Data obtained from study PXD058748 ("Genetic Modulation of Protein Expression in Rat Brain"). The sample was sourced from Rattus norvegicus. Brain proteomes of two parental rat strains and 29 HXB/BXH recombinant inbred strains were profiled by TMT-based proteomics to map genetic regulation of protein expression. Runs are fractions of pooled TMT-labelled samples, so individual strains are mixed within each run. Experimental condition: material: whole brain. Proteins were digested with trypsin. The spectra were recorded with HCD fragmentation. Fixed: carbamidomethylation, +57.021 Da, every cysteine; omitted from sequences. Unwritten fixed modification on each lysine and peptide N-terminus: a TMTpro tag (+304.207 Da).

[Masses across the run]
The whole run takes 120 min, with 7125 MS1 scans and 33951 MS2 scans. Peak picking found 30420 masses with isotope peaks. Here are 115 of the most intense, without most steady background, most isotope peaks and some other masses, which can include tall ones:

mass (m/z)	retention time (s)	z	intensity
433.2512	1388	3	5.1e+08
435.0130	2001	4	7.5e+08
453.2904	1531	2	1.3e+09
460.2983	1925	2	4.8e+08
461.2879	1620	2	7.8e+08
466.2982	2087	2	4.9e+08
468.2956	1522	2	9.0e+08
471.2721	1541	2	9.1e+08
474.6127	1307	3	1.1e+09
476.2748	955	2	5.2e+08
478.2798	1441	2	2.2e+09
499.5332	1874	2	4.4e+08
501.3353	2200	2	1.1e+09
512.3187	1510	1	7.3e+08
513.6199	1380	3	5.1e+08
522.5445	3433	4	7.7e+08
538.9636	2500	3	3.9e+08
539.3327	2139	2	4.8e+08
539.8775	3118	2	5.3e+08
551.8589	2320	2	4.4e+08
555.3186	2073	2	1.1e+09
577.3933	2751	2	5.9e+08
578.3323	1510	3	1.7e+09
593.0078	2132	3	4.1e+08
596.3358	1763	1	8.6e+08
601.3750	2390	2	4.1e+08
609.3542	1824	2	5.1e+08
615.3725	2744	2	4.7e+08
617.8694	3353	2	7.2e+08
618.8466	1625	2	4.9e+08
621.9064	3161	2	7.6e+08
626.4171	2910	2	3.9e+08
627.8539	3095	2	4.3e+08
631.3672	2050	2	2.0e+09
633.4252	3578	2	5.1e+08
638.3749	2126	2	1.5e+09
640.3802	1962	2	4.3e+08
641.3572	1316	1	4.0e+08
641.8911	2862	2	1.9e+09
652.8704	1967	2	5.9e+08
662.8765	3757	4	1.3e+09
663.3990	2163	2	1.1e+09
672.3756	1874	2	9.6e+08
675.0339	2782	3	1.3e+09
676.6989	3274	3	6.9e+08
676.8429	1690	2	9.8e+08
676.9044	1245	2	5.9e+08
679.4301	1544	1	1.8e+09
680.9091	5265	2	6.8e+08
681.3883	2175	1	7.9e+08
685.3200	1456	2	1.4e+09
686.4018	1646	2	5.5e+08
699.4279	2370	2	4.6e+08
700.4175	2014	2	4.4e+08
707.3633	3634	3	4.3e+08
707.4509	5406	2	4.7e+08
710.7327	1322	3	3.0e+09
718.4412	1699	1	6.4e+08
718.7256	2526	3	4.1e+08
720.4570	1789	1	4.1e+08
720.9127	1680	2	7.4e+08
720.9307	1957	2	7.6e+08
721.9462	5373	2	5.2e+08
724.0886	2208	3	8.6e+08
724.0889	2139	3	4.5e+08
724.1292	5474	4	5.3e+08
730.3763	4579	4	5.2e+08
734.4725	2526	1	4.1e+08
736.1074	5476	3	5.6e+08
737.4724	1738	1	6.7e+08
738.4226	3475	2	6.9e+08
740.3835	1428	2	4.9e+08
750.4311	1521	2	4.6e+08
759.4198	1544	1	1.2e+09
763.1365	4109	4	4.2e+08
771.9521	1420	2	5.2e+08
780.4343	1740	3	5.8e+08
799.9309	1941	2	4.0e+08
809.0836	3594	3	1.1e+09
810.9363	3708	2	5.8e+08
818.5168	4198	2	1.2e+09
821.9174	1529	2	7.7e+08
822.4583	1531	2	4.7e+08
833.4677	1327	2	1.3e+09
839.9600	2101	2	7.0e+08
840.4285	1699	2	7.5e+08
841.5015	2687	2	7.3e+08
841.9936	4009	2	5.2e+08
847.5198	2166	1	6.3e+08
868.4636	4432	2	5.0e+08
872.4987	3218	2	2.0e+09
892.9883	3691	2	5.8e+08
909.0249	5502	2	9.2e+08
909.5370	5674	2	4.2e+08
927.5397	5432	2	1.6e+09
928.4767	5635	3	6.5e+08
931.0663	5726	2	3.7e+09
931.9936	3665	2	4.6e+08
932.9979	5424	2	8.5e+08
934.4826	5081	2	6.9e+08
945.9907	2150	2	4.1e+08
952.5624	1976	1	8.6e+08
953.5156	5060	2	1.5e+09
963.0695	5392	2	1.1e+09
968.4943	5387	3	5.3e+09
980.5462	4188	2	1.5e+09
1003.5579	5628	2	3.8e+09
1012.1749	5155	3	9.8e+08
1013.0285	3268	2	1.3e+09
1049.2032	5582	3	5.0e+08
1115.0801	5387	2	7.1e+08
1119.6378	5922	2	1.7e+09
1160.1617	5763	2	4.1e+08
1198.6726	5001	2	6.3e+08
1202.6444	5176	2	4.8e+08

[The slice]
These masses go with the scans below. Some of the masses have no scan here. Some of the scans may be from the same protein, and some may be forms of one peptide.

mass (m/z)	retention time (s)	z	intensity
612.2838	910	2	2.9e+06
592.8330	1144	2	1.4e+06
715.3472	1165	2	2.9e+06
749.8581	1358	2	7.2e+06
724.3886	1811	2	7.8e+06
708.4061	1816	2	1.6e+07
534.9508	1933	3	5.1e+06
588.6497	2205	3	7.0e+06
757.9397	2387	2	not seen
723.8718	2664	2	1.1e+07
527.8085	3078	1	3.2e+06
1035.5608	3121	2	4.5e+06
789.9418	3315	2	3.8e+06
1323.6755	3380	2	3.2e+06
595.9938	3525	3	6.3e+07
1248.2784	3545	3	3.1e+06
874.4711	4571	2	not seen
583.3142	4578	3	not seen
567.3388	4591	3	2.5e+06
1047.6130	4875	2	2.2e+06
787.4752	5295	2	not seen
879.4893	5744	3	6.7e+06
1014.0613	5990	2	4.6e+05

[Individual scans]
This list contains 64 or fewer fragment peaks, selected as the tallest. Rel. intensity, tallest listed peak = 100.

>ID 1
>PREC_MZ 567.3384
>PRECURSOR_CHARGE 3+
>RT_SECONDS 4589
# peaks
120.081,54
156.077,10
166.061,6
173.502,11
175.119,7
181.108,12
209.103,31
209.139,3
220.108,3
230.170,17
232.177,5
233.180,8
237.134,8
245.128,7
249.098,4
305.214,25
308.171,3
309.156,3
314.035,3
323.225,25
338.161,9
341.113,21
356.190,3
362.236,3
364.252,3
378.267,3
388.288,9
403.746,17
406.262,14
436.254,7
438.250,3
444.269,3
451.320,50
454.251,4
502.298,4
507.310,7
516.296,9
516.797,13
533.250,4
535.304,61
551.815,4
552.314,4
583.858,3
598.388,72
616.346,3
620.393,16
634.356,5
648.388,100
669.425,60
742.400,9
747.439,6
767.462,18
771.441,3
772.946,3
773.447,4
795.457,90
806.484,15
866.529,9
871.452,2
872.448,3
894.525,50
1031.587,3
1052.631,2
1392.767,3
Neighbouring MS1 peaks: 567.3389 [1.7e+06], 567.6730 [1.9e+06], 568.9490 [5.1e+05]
Interpretation: TELFVHAFK - confident
Fragment annotation:
120.08	immonium F
181.11	int. HA-CO
209.10	int. HA
209.14	int. VH-CO
237.13	int. VH
305.21	intact tag
308.17	int. VHA
378.27	a1
403.75	y4(2+)
406.26	b1
451.32	y1
507.31	a2
516.30	b6(2+)
535.30	b2
551.82	b7(2+)
552.31	b7(2+) isotope
598.39	y2
616.35	b8-H2O(2+)
620.39	a3
648.39	b3
669.43	y3
767.46	a4
795.46	b4
806.48	y4
866.53	a5
894.53	b5
1031.59	b6

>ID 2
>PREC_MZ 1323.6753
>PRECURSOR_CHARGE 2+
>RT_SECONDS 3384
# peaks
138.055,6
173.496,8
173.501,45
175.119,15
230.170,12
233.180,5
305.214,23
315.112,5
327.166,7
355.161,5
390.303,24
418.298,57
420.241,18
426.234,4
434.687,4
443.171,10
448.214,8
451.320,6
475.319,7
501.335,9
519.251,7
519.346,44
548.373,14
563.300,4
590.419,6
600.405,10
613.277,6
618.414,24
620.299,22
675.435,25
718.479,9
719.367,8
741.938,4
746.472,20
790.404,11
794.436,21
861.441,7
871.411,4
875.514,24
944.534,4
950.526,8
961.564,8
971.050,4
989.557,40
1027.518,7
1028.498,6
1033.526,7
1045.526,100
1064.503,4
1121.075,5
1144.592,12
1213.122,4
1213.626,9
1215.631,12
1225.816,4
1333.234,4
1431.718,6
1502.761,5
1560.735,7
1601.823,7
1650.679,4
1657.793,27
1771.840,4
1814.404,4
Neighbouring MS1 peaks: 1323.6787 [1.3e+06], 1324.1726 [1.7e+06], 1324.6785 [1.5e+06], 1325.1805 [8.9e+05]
Interpretation: LTVGAENPGCQAVPSAAVTASGER - confident
Fragment annotation:
175.12	y1
305.21	intact tag
315.11	int. PGC
327.17	int. PSAA
390.30	a1
418.30	b1
426.23	int. PSAAV
443.17	int. PGCQ
448.21	y4
501.34	b2-H2O
519.25	y5
519.35	b2
590.42	a3
600.41	b3-H2O
613.28	int. PGCQAV
618.41	b3
620.30	y6
675.44	b4
718.48	a5
719.37	y7
746.47	b5
790.40	y8
861.44	y9
875.51	b6
961.56	a7
989.56	b7
1027.52	y11-H2O
1028.50	y11-NH3
1045.53	y11
1064.50	y22(2+)
1144.59	y12
1215.63	y13
1431.72	b11
1502.76	b12
1560.74	y16
1601.82	b13
1657.79	y17
1771.84	y18

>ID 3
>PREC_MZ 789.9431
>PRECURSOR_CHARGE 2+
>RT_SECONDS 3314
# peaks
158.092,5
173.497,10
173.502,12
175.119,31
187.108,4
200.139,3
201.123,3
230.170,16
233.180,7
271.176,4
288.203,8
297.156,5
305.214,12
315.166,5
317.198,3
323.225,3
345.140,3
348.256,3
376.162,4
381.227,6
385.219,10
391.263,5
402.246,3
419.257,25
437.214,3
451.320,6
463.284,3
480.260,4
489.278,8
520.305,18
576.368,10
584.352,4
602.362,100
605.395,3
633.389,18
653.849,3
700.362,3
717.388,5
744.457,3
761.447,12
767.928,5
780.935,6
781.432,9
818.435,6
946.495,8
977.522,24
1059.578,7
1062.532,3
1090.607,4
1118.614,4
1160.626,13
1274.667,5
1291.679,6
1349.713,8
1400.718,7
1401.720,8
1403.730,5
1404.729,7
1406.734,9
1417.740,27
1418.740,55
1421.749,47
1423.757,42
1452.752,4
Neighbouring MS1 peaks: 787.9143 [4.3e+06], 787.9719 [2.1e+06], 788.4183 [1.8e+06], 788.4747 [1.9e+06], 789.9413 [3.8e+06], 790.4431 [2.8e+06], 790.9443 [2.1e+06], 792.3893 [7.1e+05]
Interpretation: NTLQTDLSNIR - confident
Fragment annotation:
158.09	y1-NH3
175.12	y1
201.12	int. LS
271.18	y2-NH3
288.20	y2
297.16	int. LSN-H2O
305.21	intact tag
315.17	int. LSN
345.14	int. QTD
385.22	y3-NH3
391.26	a1
402.25	y3
419.26	b1
489.28	y4
520.31	b2
584.35	y5-H2O
602.36	y5
605.40	a3
633.39	b3
700.36	y6-NH3
717.39	y6
761.45	b4
780.94	parent-H2O(2+)
781.43	parent-NH3(2+)
818.44	y7
946.50	y8
977.52	b6
1059.58	y9
1090.61	b7
1160.63	y10
1291.68	b9

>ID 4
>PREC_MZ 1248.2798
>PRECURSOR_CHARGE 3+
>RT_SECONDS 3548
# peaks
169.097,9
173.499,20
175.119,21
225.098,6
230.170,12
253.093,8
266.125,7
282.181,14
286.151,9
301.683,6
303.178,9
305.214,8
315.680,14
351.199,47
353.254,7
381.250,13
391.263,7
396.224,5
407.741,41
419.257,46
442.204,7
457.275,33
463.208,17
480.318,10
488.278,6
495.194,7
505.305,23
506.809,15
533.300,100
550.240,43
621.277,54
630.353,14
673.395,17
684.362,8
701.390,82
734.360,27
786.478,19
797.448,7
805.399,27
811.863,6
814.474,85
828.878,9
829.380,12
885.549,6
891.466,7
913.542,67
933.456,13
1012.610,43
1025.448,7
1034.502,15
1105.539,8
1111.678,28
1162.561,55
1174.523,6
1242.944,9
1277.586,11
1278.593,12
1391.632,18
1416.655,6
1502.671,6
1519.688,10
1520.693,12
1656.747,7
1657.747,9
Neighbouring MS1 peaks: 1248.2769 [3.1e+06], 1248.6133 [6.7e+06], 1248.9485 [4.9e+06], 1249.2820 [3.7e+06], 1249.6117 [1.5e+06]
Interpretation: NNPAIVVVGNNGQINYDHQNDGATQALASCQR - confident
Fragment annotation:
169.10	int. PA
175.12	y1
225.10	int. DH-CO
253.09	int. DH
266.13	int. HQ
282.18	int. PAI
286.15	y2-NH3
303.18	y2
305.21	intact tag
381.25	int. PAIV
391.26	a1
396.22	int. NPAI
419.26	b1
463.21	y3
480.32	int. PAIVV
495.19	int. DHQN
505.31	a2
533.30	b2
550.24	y4
621.28	y5
630.35	b3
673.40	a4
684.36	b4-NH3
701.39	b4
734.36	y6
786.48	a5
797.45	b5-NH3
805.40	y7
814.47	b5
828.88	y15(2+)
829.38	y15(2+) isotope
885.55	a6
913.54	b6
933.46	y8
1012.61	b7
1034.50	y9
1105.54	y10
1111.68	b8
1162.56	y11
1277.59	y12
1278.59	y12 isotope
1391.63	y13
1502.67	y14-NH3
1519.69	y14
1520.69	y14 isotope
1656.75	y15
1657.75	y15 isotope

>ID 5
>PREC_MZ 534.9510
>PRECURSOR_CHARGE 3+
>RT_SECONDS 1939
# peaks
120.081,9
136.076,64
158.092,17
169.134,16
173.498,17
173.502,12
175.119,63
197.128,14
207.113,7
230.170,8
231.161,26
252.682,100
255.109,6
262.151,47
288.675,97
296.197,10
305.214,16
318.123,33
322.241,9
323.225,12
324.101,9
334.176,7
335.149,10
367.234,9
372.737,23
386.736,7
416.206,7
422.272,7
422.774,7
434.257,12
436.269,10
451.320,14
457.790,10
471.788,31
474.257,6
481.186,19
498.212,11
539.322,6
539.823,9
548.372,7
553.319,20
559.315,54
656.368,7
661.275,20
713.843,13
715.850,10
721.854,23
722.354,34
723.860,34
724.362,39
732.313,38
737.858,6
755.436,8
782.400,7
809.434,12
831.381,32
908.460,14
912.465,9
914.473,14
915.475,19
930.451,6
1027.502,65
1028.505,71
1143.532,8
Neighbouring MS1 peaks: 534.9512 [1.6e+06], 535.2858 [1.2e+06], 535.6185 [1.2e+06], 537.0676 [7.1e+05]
Interpretation: RDPVVAYYCR - confident
Fragment annotation:
136.08	immonium Y
158.09	y1-NH3
169.13	int. PV-CO
175.12	y1
197.13	int. PV
231.16	b1(2+)
288.68	b2(2+)
296.20	int. PVV
305.21	intact tag
318.12	y2-NH3
324.10	int. YC
334.18	int. VAY
335.15	y2
367.23	int. PVVA
386.74	b4(2+)
436.27	b5(2+)
471.79	b6(2+)
481.19	y3-NH3
498.21	y3
553.32	b7(2+)
559.32	b2-NH3
656.37	b3-NH3
661.28	y4
732.31	y5
755.44	b4-NH3
831.38	y6
930.45	y7
1027.50	y8
1028.51	y8 isotope

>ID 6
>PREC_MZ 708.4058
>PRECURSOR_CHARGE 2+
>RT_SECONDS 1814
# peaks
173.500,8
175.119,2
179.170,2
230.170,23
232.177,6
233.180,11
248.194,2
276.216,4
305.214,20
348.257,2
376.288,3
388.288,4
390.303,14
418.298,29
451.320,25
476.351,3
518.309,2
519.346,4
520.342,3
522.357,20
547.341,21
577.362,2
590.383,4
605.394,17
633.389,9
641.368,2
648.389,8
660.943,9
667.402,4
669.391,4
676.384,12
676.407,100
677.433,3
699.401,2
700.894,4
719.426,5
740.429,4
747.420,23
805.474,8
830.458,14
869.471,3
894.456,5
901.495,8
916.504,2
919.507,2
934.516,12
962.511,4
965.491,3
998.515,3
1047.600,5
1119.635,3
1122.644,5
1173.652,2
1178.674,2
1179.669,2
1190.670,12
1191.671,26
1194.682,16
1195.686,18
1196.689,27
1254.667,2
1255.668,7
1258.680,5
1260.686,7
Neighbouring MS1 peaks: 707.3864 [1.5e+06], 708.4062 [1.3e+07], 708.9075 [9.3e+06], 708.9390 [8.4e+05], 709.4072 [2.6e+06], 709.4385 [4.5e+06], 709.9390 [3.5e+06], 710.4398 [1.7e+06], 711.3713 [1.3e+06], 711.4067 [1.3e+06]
Interpretation: LEEAM[+15.9949]AK - confident
Fragment annotation:
305.21	intact tag
390.30	a1
418.30	b1
451.32	y1
519.35	a2
522.36	y2
547.34	b2
605.39	y3-CH4SO
648.39	a3
669.39	y3
676.38	b3
676.41	parent-CH4SO(2+)
699.40	parent-H2O(2+)
719.43	a4
740.43	y4
747.42	b4
805.47	y5-CH4SO
830.46	b5-CH4SO
869.47	y5
894.46	b5
901.50	b6-CH4SO
934.52	y6-CH4SO
965.49	b6
998.52	y6

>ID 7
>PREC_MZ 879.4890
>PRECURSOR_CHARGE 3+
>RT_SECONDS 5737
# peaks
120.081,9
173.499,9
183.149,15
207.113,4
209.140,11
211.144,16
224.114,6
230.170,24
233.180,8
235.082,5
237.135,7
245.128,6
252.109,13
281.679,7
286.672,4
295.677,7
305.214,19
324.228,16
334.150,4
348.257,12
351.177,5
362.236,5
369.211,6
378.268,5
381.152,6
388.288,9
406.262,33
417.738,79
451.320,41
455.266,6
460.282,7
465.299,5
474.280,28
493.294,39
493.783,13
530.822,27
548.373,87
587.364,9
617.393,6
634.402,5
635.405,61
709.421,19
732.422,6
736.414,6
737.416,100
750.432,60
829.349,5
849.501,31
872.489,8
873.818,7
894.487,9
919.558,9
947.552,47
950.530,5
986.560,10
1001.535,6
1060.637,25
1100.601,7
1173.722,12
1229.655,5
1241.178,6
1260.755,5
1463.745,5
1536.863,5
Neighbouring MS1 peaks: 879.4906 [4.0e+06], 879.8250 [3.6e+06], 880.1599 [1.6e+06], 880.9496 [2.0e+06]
Interpretation: TSPFPILLSFENHVDSPK - confident
Fragment annotation:
120.08	immonium F
183.15	int. PI-CO
209.14	int. HV-CO
211.14	int. PI
224.11	int. NH-CO
237.14	int. HV
245.13	int. PF
252.11	int. NH
305.21	intact tag
324.23	int. PIL
351.18	int. NHV
378.27	a1
381.15	int. ENH
406.26	b1
451.32	y1
455.27	int. PFPI
465.30	a2
493.29	b2
493.78	y6(2+)
548.37	y2
617.39	y3-H2O
635.41	y3
709.42	a4
732.42	y4-H2O
737.42	b4
750.43	y4
849.50	y5
873.82	parent-NH3(3+)
894.49	b13(2+)
919.56	a6
947.55	b6
950.53	y14(2+)
986.56	y6
1001.54	b15(2+)
1060.64	b7
1100.60	y7
1173.72	b8
1229.66	y8
1260.76	b9
1463.75	y10
1536.86	b11

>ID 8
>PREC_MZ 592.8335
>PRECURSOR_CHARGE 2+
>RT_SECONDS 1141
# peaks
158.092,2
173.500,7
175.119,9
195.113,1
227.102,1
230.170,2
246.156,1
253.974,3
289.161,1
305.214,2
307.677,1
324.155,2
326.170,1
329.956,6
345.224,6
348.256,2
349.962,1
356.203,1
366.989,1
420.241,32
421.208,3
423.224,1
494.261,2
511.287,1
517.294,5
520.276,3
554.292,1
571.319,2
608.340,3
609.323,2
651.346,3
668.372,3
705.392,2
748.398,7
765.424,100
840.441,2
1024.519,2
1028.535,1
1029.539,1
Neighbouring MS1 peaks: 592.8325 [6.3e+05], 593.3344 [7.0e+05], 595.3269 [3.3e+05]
Interpretation: DPPPEVAR - confident
Fragment annotation:
158.09	y1-NH3
175.12	y1
195.11	int. PP
227.10	int. PE
246.16	y2
305.21	intact tag
324.16	int. PPE
326.17	int. PEV
345.22	y3
420.24	b1
421.21	int. PPPE
423.22	int. PPEV
494.26	int. PPEVA
517.29	b2
520.28	int. PPPEV
554.29	y5-NH3
571.32	y5
651.35	y6-NH3
668.37	y6
748.40	y7-NH3
765.42	y7
840.44	b5

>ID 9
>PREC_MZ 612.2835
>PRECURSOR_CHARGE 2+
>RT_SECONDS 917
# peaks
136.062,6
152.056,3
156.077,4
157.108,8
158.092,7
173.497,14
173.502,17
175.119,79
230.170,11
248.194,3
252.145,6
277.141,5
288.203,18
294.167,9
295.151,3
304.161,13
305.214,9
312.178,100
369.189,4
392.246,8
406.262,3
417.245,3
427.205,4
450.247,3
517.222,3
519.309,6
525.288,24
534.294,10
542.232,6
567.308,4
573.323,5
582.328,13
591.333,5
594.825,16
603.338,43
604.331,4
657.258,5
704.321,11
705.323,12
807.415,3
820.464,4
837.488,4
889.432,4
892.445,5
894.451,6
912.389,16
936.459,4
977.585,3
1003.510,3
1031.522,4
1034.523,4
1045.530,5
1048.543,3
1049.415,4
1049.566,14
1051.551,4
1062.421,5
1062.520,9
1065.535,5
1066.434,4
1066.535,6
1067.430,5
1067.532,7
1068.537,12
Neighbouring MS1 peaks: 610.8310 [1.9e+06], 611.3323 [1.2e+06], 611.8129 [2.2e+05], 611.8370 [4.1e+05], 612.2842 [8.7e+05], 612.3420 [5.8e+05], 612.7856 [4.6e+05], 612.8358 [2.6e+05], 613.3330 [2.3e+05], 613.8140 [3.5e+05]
Interpretation: FDDDDHR - fairly confident
Fragment annotation:
157.11	y1-H2O
158.09	y1-NH3
175.12	y1
294.17	y2-H2O
295.15	y2-NH3
305.21	intact tag
312.18	y2
427.21	y3
542.23	y4
567.31	b2
657.26	y5
912.39	b5

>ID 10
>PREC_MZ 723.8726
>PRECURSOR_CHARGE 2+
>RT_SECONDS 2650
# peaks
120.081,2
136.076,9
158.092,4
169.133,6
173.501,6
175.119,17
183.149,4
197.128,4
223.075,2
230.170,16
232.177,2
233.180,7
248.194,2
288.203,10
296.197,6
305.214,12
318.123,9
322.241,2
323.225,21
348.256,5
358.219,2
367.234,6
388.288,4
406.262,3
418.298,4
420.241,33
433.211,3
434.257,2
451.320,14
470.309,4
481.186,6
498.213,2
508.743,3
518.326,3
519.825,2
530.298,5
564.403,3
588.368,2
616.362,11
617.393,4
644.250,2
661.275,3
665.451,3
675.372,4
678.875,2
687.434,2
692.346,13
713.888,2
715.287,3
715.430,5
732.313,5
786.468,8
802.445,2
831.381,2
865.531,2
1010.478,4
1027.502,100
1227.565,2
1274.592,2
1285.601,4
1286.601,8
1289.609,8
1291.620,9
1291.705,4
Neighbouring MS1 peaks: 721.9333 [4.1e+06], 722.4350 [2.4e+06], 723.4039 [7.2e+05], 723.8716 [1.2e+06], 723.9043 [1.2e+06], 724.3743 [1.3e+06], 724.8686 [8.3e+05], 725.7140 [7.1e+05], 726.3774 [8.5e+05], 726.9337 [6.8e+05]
Compared with scan 5, this peptide measures about 156.10 Da lighter. Shared peaks include scan 5's y1, y3, y4, y5, y6 and y8.
Interpretation: DPVVAYYCR - confident
Fragment annotation:
136.08	immonium Y
158.09	y1-NH3
169.13	int. PV-CO
175.12	y1
197.13	int. PV
296.20	int. PVV
305.21	intact tag
318.12	y2-NH3
367.23	int. PVVA
420.24	b1
481.19	y3-NH3
498.21	y3
530.30	int. PVVAY
588.37	a3
616.36	b3
644.25	y4-NH3
661.28	y4
687.43	a4
715.29	y5-NH3
715.43	b4
732.31	y5
786.47	b5
831.38	y6
1010.48	y8-NH3
1027.50	y8

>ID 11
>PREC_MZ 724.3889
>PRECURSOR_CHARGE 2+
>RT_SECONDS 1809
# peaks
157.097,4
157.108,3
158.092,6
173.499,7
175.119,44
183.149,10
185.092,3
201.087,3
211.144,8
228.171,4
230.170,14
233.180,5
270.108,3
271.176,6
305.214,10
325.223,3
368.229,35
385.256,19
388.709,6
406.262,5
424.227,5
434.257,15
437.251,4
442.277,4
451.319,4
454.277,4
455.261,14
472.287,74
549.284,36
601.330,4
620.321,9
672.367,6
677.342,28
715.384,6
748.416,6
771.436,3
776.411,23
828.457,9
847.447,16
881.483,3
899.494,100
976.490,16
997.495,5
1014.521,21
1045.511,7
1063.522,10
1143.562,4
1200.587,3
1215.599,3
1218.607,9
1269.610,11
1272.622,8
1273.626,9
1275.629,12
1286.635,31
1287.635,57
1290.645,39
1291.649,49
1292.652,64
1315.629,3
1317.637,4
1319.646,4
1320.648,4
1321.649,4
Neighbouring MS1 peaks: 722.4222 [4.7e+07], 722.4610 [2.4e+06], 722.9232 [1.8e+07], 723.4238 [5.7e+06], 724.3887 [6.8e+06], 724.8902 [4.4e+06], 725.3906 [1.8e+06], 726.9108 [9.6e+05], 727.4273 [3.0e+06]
Interpretation: EDAGVAESPLR - confident
Fragment annotation:
157.10	int. GV
157.11	y1-H2O
158.09	y1-NH3
175.12	y1
183.15	int. PL-CO
185.09	int. SP
201.09	int. AE
211.14	int. PL
271.18	y2-NH3
305.21	intact tag
368.23	y3-NH3
385.26	y3
406.26	a1
434.26	b1
454.28	y4-H2O
455.26	y4-NH3
472.29	y4
549.28	b2
601.33	y5
620.32	b3
672.37	y6
677.34	b4
715.38	parent-H2O(2+)
748.42	a5
771.44	y7
776.41	b5
828.46	y8
847.45	b6
881.48	y9-H2O
899.49	y9
976.49	b7
997.50	y10-NH3
1014.52	y10
1045.51	b8-H2O
1063.52	b8

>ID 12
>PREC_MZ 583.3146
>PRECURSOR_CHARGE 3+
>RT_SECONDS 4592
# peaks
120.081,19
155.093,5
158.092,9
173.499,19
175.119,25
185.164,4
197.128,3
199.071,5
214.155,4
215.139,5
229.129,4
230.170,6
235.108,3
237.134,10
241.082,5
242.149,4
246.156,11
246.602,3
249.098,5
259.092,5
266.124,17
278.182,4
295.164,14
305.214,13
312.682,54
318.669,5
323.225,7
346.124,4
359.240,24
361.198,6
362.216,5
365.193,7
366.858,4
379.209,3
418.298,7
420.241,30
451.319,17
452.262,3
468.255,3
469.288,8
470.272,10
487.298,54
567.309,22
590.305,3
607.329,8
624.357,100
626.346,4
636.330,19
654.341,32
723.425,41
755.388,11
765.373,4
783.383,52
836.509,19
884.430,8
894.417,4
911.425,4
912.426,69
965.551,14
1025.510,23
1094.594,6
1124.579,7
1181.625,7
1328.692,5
Interpretation: DFSEELVHQLAR - confident
Fragment annotation:
120.08	immonium F
158.09	y1-NH3
175.12	y1
214.16	int. QL-CO
229.13	y2-NH3
235.11	int. FS
237.13	int. VH
241.08	int. EE-H2O
242.15	int. QL
246.16	y2
259.09	int. EE
266.12	int. HQ
305.21	intact tag
312.68	y5(2+)
346.12	int. SEE
359.24	y3
362.22	y6(2+)
365.19	int. VHQ
379.21	int. HQL
420.24	b1
469.29	y4-H2O
470.27	y4-NH3
487.30	y4
567.31	b2
607.33	y5-NH3
624.36	y5
626.35	a3
636.33	b3-H2O
654.34	b3
723.43	y6
755.39	a4
765.37	b4-H2O
783.38	b4
836.51	y7
884.43	a5
894.42	b5-H2O
912.43	b5
965.55	y8
1025.51	b6
1094.59	y9
1124.58	b7
1181.63	y10
1328.69	y11

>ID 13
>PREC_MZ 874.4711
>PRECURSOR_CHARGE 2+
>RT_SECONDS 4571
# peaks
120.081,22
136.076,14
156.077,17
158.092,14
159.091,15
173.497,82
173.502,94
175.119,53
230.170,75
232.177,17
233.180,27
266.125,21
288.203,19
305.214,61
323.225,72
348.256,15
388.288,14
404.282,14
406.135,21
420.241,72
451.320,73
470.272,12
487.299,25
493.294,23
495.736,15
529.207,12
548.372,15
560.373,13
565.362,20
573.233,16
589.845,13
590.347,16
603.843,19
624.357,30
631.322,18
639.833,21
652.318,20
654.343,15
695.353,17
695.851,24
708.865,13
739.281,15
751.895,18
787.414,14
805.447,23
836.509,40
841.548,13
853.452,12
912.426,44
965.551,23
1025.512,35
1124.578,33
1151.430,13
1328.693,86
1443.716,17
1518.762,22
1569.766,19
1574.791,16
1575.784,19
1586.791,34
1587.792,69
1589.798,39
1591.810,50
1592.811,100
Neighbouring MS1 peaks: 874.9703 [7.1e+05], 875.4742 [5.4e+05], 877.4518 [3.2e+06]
Same neutral mass as scan 12, in a different charge state and at about the same time. Shared peaks include scan 12's b6, b7, y1, y4, y5, y7, y8 and y11.
Interpretation: DFSEELVHQLAR - confident
Fragment annotation:
120.08	immonium F
158.09	y1-NH3
175.12	y1
305.21	intact tag
420.24	b1
470.27	y4-NH3
487.30	y4
624.36	y5
631.32	b8(2+)
654.34	b3
695.35	b9(2+)
695.85	b9(2+) isotope
751.90	b10(2+)
787.41	b11(2+)
836.51	y7
912.43	b5
965.55	y8
1025.51	b6
1124.58	b7
1328.69	y11

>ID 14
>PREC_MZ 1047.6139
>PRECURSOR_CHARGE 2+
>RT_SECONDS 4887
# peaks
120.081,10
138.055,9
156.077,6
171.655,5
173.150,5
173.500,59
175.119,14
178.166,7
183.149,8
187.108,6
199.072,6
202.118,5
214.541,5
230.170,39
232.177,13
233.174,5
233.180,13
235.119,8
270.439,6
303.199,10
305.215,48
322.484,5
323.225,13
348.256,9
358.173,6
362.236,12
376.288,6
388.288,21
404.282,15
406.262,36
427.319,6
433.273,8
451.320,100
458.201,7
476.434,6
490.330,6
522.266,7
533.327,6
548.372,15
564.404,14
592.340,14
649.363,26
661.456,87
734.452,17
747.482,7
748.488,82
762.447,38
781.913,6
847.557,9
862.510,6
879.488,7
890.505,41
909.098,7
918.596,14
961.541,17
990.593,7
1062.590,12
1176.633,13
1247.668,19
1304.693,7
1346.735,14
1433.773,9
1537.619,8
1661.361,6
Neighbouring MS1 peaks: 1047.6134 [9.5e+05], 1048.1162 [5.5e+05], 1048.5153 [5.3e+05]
Interpretation: TWGLQATNAVSPLK - confident
Fragment annotation:
187.11	int. VS
305.22	intact tag
358.17	int. ATNA
406.26	b1
451.32	y1
564.40	y2
592.34	b2
649.36	b3
661.46	y3
734.45	a4
748.49	y4
762.45	b4
847.56	y5
862.51	a5
890.51	b5
918.60	y6
961.54	b6
1062.59	b7
1176.63	b8
1247.67	b9
1346.74	b10
1433.77	b11

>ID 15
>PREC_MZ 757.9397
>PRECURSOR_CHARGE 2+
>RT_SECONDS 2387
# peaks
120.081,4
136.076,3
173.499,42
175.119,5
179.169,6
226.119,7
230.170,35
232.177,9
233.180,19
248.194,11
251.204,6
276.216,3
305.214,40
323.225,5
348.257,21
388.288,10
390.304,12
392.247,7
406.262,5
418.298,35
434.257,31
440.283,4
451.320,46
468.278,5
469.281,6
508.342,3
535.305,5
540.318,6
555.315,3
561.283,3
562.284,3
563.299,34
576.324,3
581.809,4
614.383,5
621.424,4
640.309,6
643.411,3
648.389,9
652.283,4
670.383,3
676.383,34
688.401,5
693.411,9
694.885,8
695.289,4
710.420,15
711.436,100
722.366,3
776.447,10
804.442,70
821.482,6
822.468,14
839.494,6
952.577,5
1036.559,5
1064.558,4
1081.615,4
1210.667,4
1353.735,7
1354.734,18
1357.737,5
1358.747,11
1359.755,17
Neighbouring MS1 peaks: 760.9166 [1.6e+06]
Interpretation: EELQPYK - confident
Fragment annotation:
136.08	immonium Y
226.12	int. QP
305.21	intact tag
406.26	a1
434.26	b1
451.32	y1
468.28	y5-NH3(2+)
535.31	a2
563.30	b2
614.38	y2
648.39	a3
676.38	b3
711.44	y3
776.45	a4
804.44	b4
821.48	y4-H2O
822.47	y4-NH3
839.49	y4
952.58	y5
1036.56	a6
1064.56	b6
1081.62	y6

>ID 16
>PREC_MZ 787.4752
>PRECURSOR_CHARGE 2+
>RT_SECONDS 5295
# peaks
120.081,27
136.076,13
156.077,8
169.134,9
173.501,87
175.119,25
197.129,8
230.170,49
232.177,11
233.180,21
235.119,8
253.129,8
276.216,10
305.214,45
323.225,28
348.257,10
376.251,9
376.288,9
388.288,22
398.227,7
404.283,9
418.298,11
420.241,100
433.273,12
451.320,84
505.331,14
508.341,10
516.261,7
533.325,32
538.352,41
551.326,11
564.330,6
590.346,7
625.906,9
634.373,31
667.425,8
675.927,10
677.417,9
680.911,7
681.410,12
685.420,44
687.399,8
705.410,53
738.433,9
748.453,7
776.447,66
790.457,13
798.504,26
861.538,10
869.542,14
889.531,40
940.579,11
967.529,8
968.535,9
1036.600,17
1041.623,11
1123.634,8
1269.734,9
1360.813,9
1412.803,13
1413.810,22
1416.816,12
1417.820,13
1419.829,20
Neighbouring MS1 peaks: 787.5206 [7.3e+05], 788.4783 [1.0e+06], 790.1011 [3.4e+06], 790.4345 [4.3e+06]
Interpretation: DITAALFSK - confident
Fragment annotation:
120.08	immonium F
305.21	intact tag
420.24	b1
451.32	y1
505.33	a2
533.33	b2
538.35	y2
634.37	b3
677.42	a4
685.42	y3
687.40	b4-H2O
705.41	b4
748.45	a5
776.45	b5
798.50	y4
861.54	a6
869.54	y5
889.53	b6
940.58	y6
1036.60	b7
1041.62	y7
1123.63	b8

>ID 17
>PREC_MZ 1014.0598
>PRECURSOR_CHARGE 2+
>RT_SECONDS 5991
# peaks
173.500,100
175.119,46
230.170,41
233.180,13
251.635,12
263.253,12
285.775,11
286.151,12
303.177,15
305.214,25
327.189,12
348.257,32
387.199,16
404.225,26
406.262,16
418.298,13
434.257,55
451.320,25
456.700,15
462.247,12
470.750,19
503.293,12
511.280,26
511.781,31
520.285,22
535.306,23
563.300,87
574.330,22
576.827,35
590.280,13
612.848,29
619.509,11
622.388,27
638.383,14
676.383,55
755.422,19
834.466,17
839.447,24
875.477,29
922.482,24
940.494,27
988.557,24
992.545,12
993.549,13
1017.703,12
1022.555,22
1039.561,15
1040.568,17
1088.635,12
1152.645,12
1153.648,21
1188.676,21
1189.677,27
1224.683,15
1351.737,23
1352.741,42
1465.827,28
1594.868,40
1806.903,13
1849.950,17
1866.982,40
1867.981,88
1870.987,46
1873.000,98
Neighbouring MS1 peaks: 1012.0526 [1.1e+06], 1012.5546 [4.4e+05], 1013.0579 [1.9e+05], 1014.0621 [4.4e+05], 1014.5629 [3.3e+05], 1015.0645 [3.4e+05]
Interpretation: EELYTVLAMVAVTQR - confident
Fragment annotation:
175.12	y1
286.15	y2-NH3
303.18	y2
305.21	intact tag
387.20	y3-NH3
404.23	y3
406.26	a1
434.26	b1
503.29	y4
535.31	a2
563.30	b2
574.33	y5
676.38	b3
839.45	b4
875.48	y8
922.48	b5-H2O
940.49	b5
988.56	y9
1039.56	b6
1040.57	b6 isotope
1152.65	b7
1188.68	y11
1189.68	y11 isotope
1351.74	y12

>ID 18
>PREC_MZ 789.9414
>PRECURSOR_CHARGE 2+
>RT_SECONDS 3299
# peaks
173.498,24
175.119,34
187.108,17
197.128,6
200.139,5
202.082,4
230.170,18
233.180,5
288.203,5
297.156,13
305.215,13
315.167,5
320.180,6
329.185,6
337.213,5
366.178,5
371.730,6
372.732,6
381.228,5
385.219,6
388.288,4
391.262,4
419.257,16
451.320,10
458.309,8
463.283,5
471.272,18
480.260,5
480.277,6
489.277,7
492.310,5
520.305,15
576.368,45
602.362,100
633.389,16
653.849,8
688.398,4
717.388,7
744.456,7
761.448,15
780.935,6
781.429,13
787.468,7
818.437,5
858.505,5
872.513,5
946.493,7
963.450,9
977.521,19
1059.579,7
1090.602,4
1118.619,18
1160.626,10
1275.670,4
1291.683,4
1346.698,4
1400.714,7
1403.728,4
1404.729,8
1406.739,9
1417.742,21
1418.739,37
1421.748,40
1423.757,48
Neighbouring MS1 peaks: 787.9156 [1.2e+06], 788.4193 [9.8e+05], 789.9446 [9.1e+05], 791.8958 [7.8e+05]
The same precursor as scan 3 and at about the same time. The peaks in common include scan 3's y2, y4, y5, y6, y7, y8, y9 and y10.
Interpretation: NTLQTDLSNIR - confident
Fragment annotation:
175.12	y1
202.08	int. SN
288.20	y2
297.16	int. LSN-H2O
305.22	intact tag
315.17	int. LSN
385.22	y3-NH3
391.26	a1
419.26	b1
471.27	y4-H2O
489.28	y4
492.31	a2
520.31	b2
602.36	y5
633.39	b3
717.39	y6
761.45	b4
780.94	parent-H2O(2+)
781.43	parent-NH3(2+)
818.44	y7
946.49	y8
977.52	b6
1059.58	y9
1090.60	b7
1160.63	y10
1291.68	b9

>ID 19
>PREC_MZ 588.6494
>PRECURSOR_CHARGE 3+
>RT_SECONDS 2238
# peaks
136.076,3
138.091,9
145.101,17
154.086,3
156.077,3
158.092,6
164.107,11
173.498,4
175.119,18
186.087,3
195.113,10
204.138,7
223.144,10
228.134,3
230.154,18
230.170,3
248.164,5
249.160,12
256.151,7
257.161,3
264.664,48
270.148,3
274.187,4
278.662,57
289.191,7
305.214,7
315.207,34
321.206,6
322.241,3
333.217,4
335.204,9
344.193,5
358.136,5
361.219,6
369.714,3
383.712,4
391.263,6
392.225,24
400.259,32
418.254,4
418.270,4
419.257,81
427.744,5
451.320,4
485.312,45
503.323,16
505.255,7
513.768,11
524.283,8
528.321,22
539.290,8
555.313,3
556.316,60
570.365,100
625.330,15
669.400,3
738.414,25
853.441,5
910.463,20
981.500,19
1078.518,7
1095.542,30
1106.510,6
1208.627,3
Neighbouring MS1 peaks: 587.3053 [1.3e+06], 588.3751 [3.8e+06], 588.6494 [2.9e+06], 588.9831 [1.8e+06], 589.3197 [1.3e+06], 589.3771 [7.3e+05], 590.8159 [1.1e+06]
Interpretation: NHLNAGDITYSVR - confident
Fragment annotation:
136.08	immonium Y
158.09	y1-NH3
175.12	y1
186.09	int. NA
228.13	int. LN
257.16	y2-NH3
270.15	b2-NH3(2+)
274.19	y2
278.66	b2(2+)
305.21	intact tag
335.20	b3(2+)
344.19	y3-NH3
358.14	int. NAGD
361.22	y3
369.71	y6(2+)
383.71	b4-NH3(2+)
391.26	a1
392.23	b4(2+)
419.26	b1
427.74	b5(2+)
505.26	b7-NH3(2+)
513.77	b7(2+)
524.28	y4
528.32	a2
539.29	b2-NH3
556.32	b2
625.33	y5
669.40	b3
738.41	y6
853.44	y7
910.46	y8
981.50	y9
1078.52	y10-NH3
1095.54	y10
1208.63	y11

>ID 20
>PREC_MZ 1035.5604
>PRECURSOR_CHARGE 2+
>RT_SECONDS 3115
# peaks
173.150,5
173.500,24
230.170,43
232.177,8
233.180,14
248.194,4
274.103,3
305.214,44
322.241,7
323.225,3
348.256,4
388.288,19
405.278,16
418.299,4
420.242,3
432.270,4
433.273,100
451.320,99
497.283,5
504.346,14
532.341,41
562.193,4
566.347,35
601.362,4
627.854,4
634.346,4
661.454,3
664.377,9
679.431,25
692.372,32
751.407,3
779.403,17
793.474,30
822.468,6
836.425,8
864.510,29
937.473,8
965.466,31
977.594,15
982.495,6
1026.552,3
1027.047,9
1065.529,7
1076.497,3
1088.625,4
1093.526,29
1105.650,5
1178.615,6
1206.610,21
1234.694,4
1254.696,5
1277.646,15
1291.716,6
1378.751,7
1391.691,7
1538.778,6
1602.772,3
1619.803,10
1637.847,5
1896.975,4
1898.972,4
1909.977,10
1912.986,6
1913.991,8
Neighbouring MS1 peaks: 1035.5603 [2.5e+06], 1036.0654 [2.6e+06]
Interpretation: QVCSGEQLANLDK - confident
Fragment annotation:
274.10	int. SGE
305.21	intact tag
405.28	a1
433.27	b1
451.32	y1
504.35	a2
532.34	b2
566.35	y2
664.38	a3
679.43	y3
692.37	b3
751.41	a4
779.40	b4
793.47	y4
836.43	b5
864.51	y5
937.47	a6
965.47	b6
977.59	y6
1026.55	parent-H2O(2+)
1027.05	parent-NH3(2+)
1065.53	a7
1076.50	b7-NH3
1088.63	y7-NH3
1093.53	b7
1105.65	y7
1178.62	a8
1206.61	b8
1234.69	y8
1277.65	b9
1291.72	y9
1378.75	y10
1391.69	b10
1538.78	y11
1602.77	b12-NH3
1619.80	b12
1637.85	y12

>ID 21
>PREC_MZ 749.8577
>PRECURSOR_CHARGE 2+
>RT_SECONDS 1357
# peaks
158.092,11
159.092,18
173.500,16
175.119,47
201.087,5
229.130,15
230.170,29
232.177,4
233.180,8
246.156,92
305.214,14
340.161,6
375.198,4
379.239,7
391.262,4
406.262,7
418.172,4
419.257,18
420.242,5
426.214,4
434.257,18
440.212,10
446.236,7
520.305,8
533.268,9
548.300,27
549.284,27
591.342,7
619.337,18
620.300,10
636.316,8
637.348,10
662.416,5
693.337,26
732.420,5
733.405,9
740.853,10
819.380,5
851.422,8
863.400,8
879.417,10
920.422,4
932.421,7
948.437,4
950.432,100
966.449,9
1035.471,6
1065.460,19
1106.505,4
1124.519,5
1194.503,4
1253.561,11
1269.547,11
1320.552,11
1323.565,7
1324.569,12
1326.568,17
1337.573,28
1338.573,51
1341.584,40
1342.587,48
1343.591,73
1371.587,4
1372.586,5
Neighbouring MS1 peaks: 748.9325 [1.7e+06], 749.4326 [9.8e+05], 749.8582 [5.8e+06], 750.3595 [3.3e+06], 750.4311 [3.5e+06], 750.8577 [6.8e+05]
Interpretation: EDSGWSSAEAR - confident
Fragment annotation:
158.09	y1-NH3
159.09	immonium W
175.12	y1
201.09	int. AE
229.13	y2-NH3
246.16	y2
305.21	intact tag
375.20	y3
406.26	a1
418.17	int. SGWS
434.26	b1
446.24	y4
533.27	y5
549.28	b2
620.30	y6
636.32	b3
693.34	b4
740.85	parent-H2O(2+)
851.42	a5
863.40	y8
879.42	b5
932.42	y9-H2O
948.44	b6-H2O
950.43	y9
966.45	b6
1035.47	b7-H2O
1065.46	y10
1106.51	b8-H2O
1124.52	b8
1253.56	b9

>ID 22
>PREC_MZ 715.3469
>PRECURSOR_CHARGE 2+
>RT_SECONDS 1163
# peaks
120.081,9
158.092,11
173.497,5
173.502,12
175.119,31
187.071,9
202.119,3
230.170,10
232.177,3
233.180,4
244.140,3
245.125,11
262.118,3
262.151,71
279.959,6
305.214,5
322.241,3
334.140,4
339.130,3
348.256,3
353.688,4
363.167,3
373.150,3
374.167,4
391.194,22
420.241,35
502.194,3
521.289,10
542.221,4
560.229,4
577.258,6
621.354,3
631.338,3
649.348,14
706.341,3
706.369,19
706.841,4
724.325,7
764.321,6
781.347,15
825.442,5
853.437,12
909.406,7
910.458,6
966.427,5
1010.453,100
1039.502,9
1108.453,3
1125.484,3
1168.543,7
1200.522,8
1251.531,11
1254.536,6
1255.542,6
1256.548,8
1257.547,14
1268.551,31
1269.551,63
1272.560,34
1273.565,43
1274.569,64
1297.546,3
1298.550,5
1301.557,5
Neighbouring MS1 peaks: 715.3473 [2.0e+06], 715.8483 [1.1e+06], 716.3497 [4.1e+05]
Interpretation: DTQGFGEESR - confident
Fragment annotation:
120.08	immonium F
158.09	y1-NH3
175.12	y1
187.07	int. GE
244.14	y2-H2O
245.13	y2-NH3
262.12	int. GFG
262.15	y2
305.21	intact tag
334.14	int. FGE
374.17	y3-NH3
391.19	y3
420.24	b1
521.29	b2
560.23	y5-NH3
577.26	y5
621.35	a3
631.34	b3-H2O
649.35	b3
706.34	parent-H2O(2+)
706.37	b4
706.84	parent-NH3(2+)
724.33	y6
764.32	y7-NH3
781.35	y7
825.44	a5
853.44	b5
909.41	y8
910.46	b6
1010.45	y9
1039.50	b7
1168.54	b8

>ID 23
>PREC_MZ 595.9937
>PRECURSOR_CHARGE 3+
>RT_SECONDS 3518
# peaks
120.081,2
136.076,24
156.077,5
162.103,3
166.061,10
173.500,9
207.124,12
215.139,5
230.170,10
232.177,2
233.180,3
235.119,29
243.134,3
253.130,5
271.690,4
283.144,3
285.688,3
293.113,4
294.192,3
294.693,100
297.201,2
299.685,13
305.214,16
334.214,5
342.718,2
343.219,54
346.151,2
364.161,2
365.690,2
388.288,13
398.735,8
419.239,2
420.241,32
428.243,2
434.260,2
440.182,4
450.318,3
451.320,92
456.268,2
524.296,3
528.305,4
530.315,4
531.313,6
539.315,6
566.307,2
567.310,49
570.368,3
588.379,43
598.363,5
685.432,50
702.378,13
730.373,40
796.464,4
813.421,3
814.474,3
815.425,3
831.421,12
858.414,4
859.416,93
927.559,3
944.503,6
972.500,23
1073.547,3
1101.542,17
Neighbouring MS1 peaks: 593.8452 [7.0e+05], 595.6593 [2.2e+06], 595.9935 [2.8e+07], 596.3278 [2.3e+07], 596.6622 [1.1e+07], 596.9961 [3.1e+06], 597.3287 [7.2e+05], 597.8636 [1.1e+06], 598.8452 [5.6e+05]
Interpretation: DFYELEPHK - confident
Fragment annotation:
120.08	immonium F
136.08	immonium Y
207.12	int. PH-CO
215.14	int. EL-CO
235.12	int. PH
243.13	int. EL
293.11	int. YE
294.69	y2(2+)
305.21	intact tag
343.22	y3(2+)
346.15	int. EPH-H2O
364.16	int. EPH
398.74	y4-H2O(2+)
420.24	b1
440.18	int. FYE
451.32	y1
539.32	a2
567.31	b2
570.37	y2-H2O
588.38	y2
685.43	y3
702.38	a3
730.37	b3
796.46	y4-H2O
814.47	y4
831.42	a4
859.42	b4
927.56	y5
944.50	a5
972.50	b5
1073.55	a6
1101.54	b6

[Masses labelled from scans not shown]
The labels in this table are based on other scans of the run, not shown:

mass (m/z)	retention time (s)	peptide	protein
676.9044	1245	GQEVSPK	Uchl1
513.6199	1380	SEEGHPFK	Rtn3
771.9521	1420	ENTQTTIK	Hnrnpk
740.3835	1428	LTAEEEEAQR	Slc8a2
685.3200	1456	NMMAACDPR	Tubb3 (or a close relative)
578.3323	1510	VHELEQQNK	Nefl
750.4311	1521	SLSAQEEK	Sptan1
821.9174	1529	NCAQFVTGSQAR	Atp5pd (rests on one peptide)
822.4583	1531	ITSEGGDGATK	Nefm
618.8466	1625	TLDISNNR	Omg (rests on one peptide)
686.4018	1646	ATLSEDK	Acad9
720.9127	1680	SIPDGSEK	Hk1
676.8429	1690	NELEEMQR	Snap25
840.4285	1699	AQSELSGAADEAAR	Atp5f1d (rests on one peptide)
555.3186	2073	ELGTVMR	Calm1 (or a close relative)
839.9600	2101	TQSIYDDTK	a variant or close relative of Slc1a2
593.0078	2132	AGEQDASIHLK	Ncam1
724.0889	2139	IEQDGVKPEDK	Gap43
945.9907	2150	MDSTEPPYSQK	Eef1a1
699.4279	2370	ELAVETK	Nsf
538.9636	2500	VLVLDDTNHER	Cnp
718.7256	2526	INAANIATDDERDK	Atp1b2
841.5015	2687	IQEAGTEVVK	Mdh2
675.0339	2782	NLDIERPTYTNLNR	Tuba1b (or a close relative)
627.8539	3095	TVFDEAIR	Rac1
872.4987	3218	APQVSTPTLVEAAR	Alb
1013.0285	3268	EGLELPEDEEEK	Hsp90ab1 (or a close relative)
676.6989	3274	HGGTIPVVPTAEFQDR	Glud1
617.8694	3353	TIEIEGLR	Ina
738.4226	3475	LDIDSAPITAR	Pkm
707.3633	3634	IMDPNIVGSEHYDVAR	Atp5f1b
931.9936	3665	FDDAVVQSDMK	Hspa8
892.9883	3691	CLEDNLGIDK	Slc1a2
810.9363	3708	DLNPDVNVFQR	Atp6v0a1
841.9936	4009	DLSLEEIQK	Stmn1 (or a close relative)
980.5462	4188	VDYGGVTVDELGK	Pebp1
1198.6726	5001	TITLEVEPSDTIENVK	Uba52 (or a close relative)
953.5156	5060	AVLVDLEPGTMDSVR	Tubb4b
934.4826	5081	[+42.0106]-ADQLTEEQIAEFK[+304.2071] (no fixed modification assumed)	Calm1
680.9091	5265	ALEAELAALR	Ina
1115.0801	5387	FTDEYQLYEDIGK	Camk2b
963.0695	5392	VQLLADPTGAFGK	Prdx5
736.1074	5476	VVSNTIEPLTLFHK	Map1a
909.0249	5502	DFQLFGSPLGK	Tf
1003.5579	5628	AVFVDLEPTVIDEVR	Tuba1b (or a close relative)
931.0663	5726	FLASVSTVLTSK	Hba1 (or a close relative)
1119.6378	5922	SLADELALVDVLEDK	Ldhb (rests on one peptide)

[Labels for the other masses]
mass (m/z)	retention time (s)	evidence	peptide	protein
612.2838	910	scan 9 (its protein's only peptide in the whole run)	FDDDDHR	Ssb (rests on one peptide)
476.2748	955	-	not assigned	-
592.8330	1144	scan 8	DPPPEVAR	Inpp4b
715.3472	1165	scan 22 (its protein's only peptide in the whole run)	DTQGFGEESR	Smim7 (rests on one peptide)
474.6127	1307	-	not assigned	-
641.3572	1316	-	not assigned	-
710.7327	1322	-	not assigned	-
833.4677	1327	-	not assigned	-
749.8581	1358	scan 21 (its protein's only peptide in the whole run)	EDSGWSSAEAR	Ksr1 (rests on one peptide)
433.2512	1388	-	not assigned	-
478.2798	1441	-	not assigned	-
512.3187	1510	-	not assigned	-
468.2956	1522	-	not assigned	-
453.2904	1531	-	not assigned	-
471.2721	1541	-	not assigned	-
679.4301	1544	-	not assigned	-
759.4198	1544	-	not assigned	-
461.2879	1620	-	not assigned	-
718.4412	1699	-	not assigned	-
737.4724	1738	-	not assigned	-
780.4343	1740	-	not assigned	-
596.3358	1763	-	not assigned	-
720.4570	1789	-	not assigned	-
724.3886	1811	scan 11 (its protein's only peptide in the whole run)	EDAGVAESPLR	Nup88 (rests on one peptide)
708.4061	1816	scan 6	LEEAM[+15.9949]AK	Gsto1
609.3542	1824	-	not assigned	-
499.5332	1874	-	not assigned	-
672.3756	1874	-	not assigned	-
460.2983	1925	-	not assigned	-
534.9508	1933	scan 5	RDPVVAYYCR	Vta1
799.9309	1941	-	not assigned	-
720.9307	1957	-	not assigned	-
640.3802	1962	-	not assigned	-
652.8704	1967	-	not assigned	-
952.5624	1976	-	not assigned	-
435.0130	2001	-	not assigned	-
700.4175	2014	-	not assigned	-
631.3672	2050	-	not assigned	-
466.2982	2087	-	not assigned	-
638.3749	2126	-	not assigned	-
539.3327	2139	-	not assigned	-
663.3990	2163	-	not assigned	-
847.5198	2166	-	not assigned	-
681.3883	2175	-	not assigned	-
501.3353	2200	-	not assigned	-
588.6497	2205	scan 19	NHLNAGDITYSVR	Adgrl3
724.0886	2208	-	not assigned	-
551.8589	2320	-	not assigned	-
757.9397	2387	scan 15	EELQPYK	Dnajc13
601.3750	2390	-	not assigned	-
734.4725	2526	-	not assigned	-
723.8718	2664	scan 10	DPVVAYYCR	Vta1
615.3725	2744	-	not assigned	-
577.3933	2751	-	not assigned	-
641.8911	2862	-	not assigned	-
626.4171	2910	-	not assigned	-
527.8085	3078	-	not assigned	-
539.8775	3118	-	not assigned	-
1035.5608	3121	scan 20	QVCSGEQLANLDK	Exoc5
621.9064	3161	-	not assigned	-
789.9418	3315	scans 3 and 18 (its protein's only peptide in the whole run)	NTLQTDLSNIR	Irgm (rests on one peptide)
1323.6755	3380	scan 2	LTVGAENPGCQAVPSAAVTASGER	Mpdz
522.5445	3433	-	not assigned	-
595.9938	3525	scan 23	DFYELEPHK	Pygm
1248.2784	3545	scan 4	NNPAIVVVGNNGQINYDHQNDGATQALASCQR	Lman1
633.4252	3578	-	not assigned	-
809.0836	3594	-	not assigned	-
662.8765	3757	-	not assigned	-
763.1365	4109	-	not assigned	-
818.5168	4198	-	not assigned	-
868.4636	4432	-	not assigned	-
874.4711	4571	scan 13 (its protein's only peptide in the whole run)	DFSEELVHQLAR	Fez1 (rests on one peptide)
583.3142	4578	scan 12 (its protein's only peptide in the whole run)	DFSEELVHQLAR	Fez1 (rests on one peptide)
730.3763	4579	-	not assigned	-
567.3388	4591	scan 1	TELFVHAFK	Inpp4b
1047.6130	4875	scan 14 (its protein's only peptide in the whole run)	TWGLQATNAVSPLK	Coq6 (rests on one peptide)
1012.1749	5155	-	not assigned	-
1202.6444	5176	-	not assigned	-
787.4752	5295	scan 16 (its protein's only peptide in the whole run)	DITAALFSK	Wdtc1 (rests on one peptide)
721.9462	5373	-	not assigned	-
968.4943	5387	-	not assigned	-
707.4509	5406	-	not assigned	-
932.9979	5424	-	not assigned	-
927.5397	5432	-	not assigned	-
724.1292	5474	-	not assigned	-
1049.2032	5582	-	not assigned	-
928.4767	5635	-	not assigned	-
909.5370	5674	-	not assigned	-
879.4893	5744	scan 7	TSPFPILLSFENHVDSPK	Plcb1
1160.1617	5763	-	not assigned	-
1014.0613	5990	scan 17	EELYTVLAMVAVTQR	Synrg

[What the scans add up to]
- Scans 1 and 8: 2 peptides of Type II inositol 3,4-bisphosphate 4-phosphatase (Inpp4b, Q9QWG5). These scans cover residues 135-142 and 454-462 of its 928 residues.
- Scans 5 and 10: 2 peptides of Vacuolar protein sorting-associated protein VTA1 homolog (Vta1, A6JP73). These scans cover residues 30-39 of its 309 residues.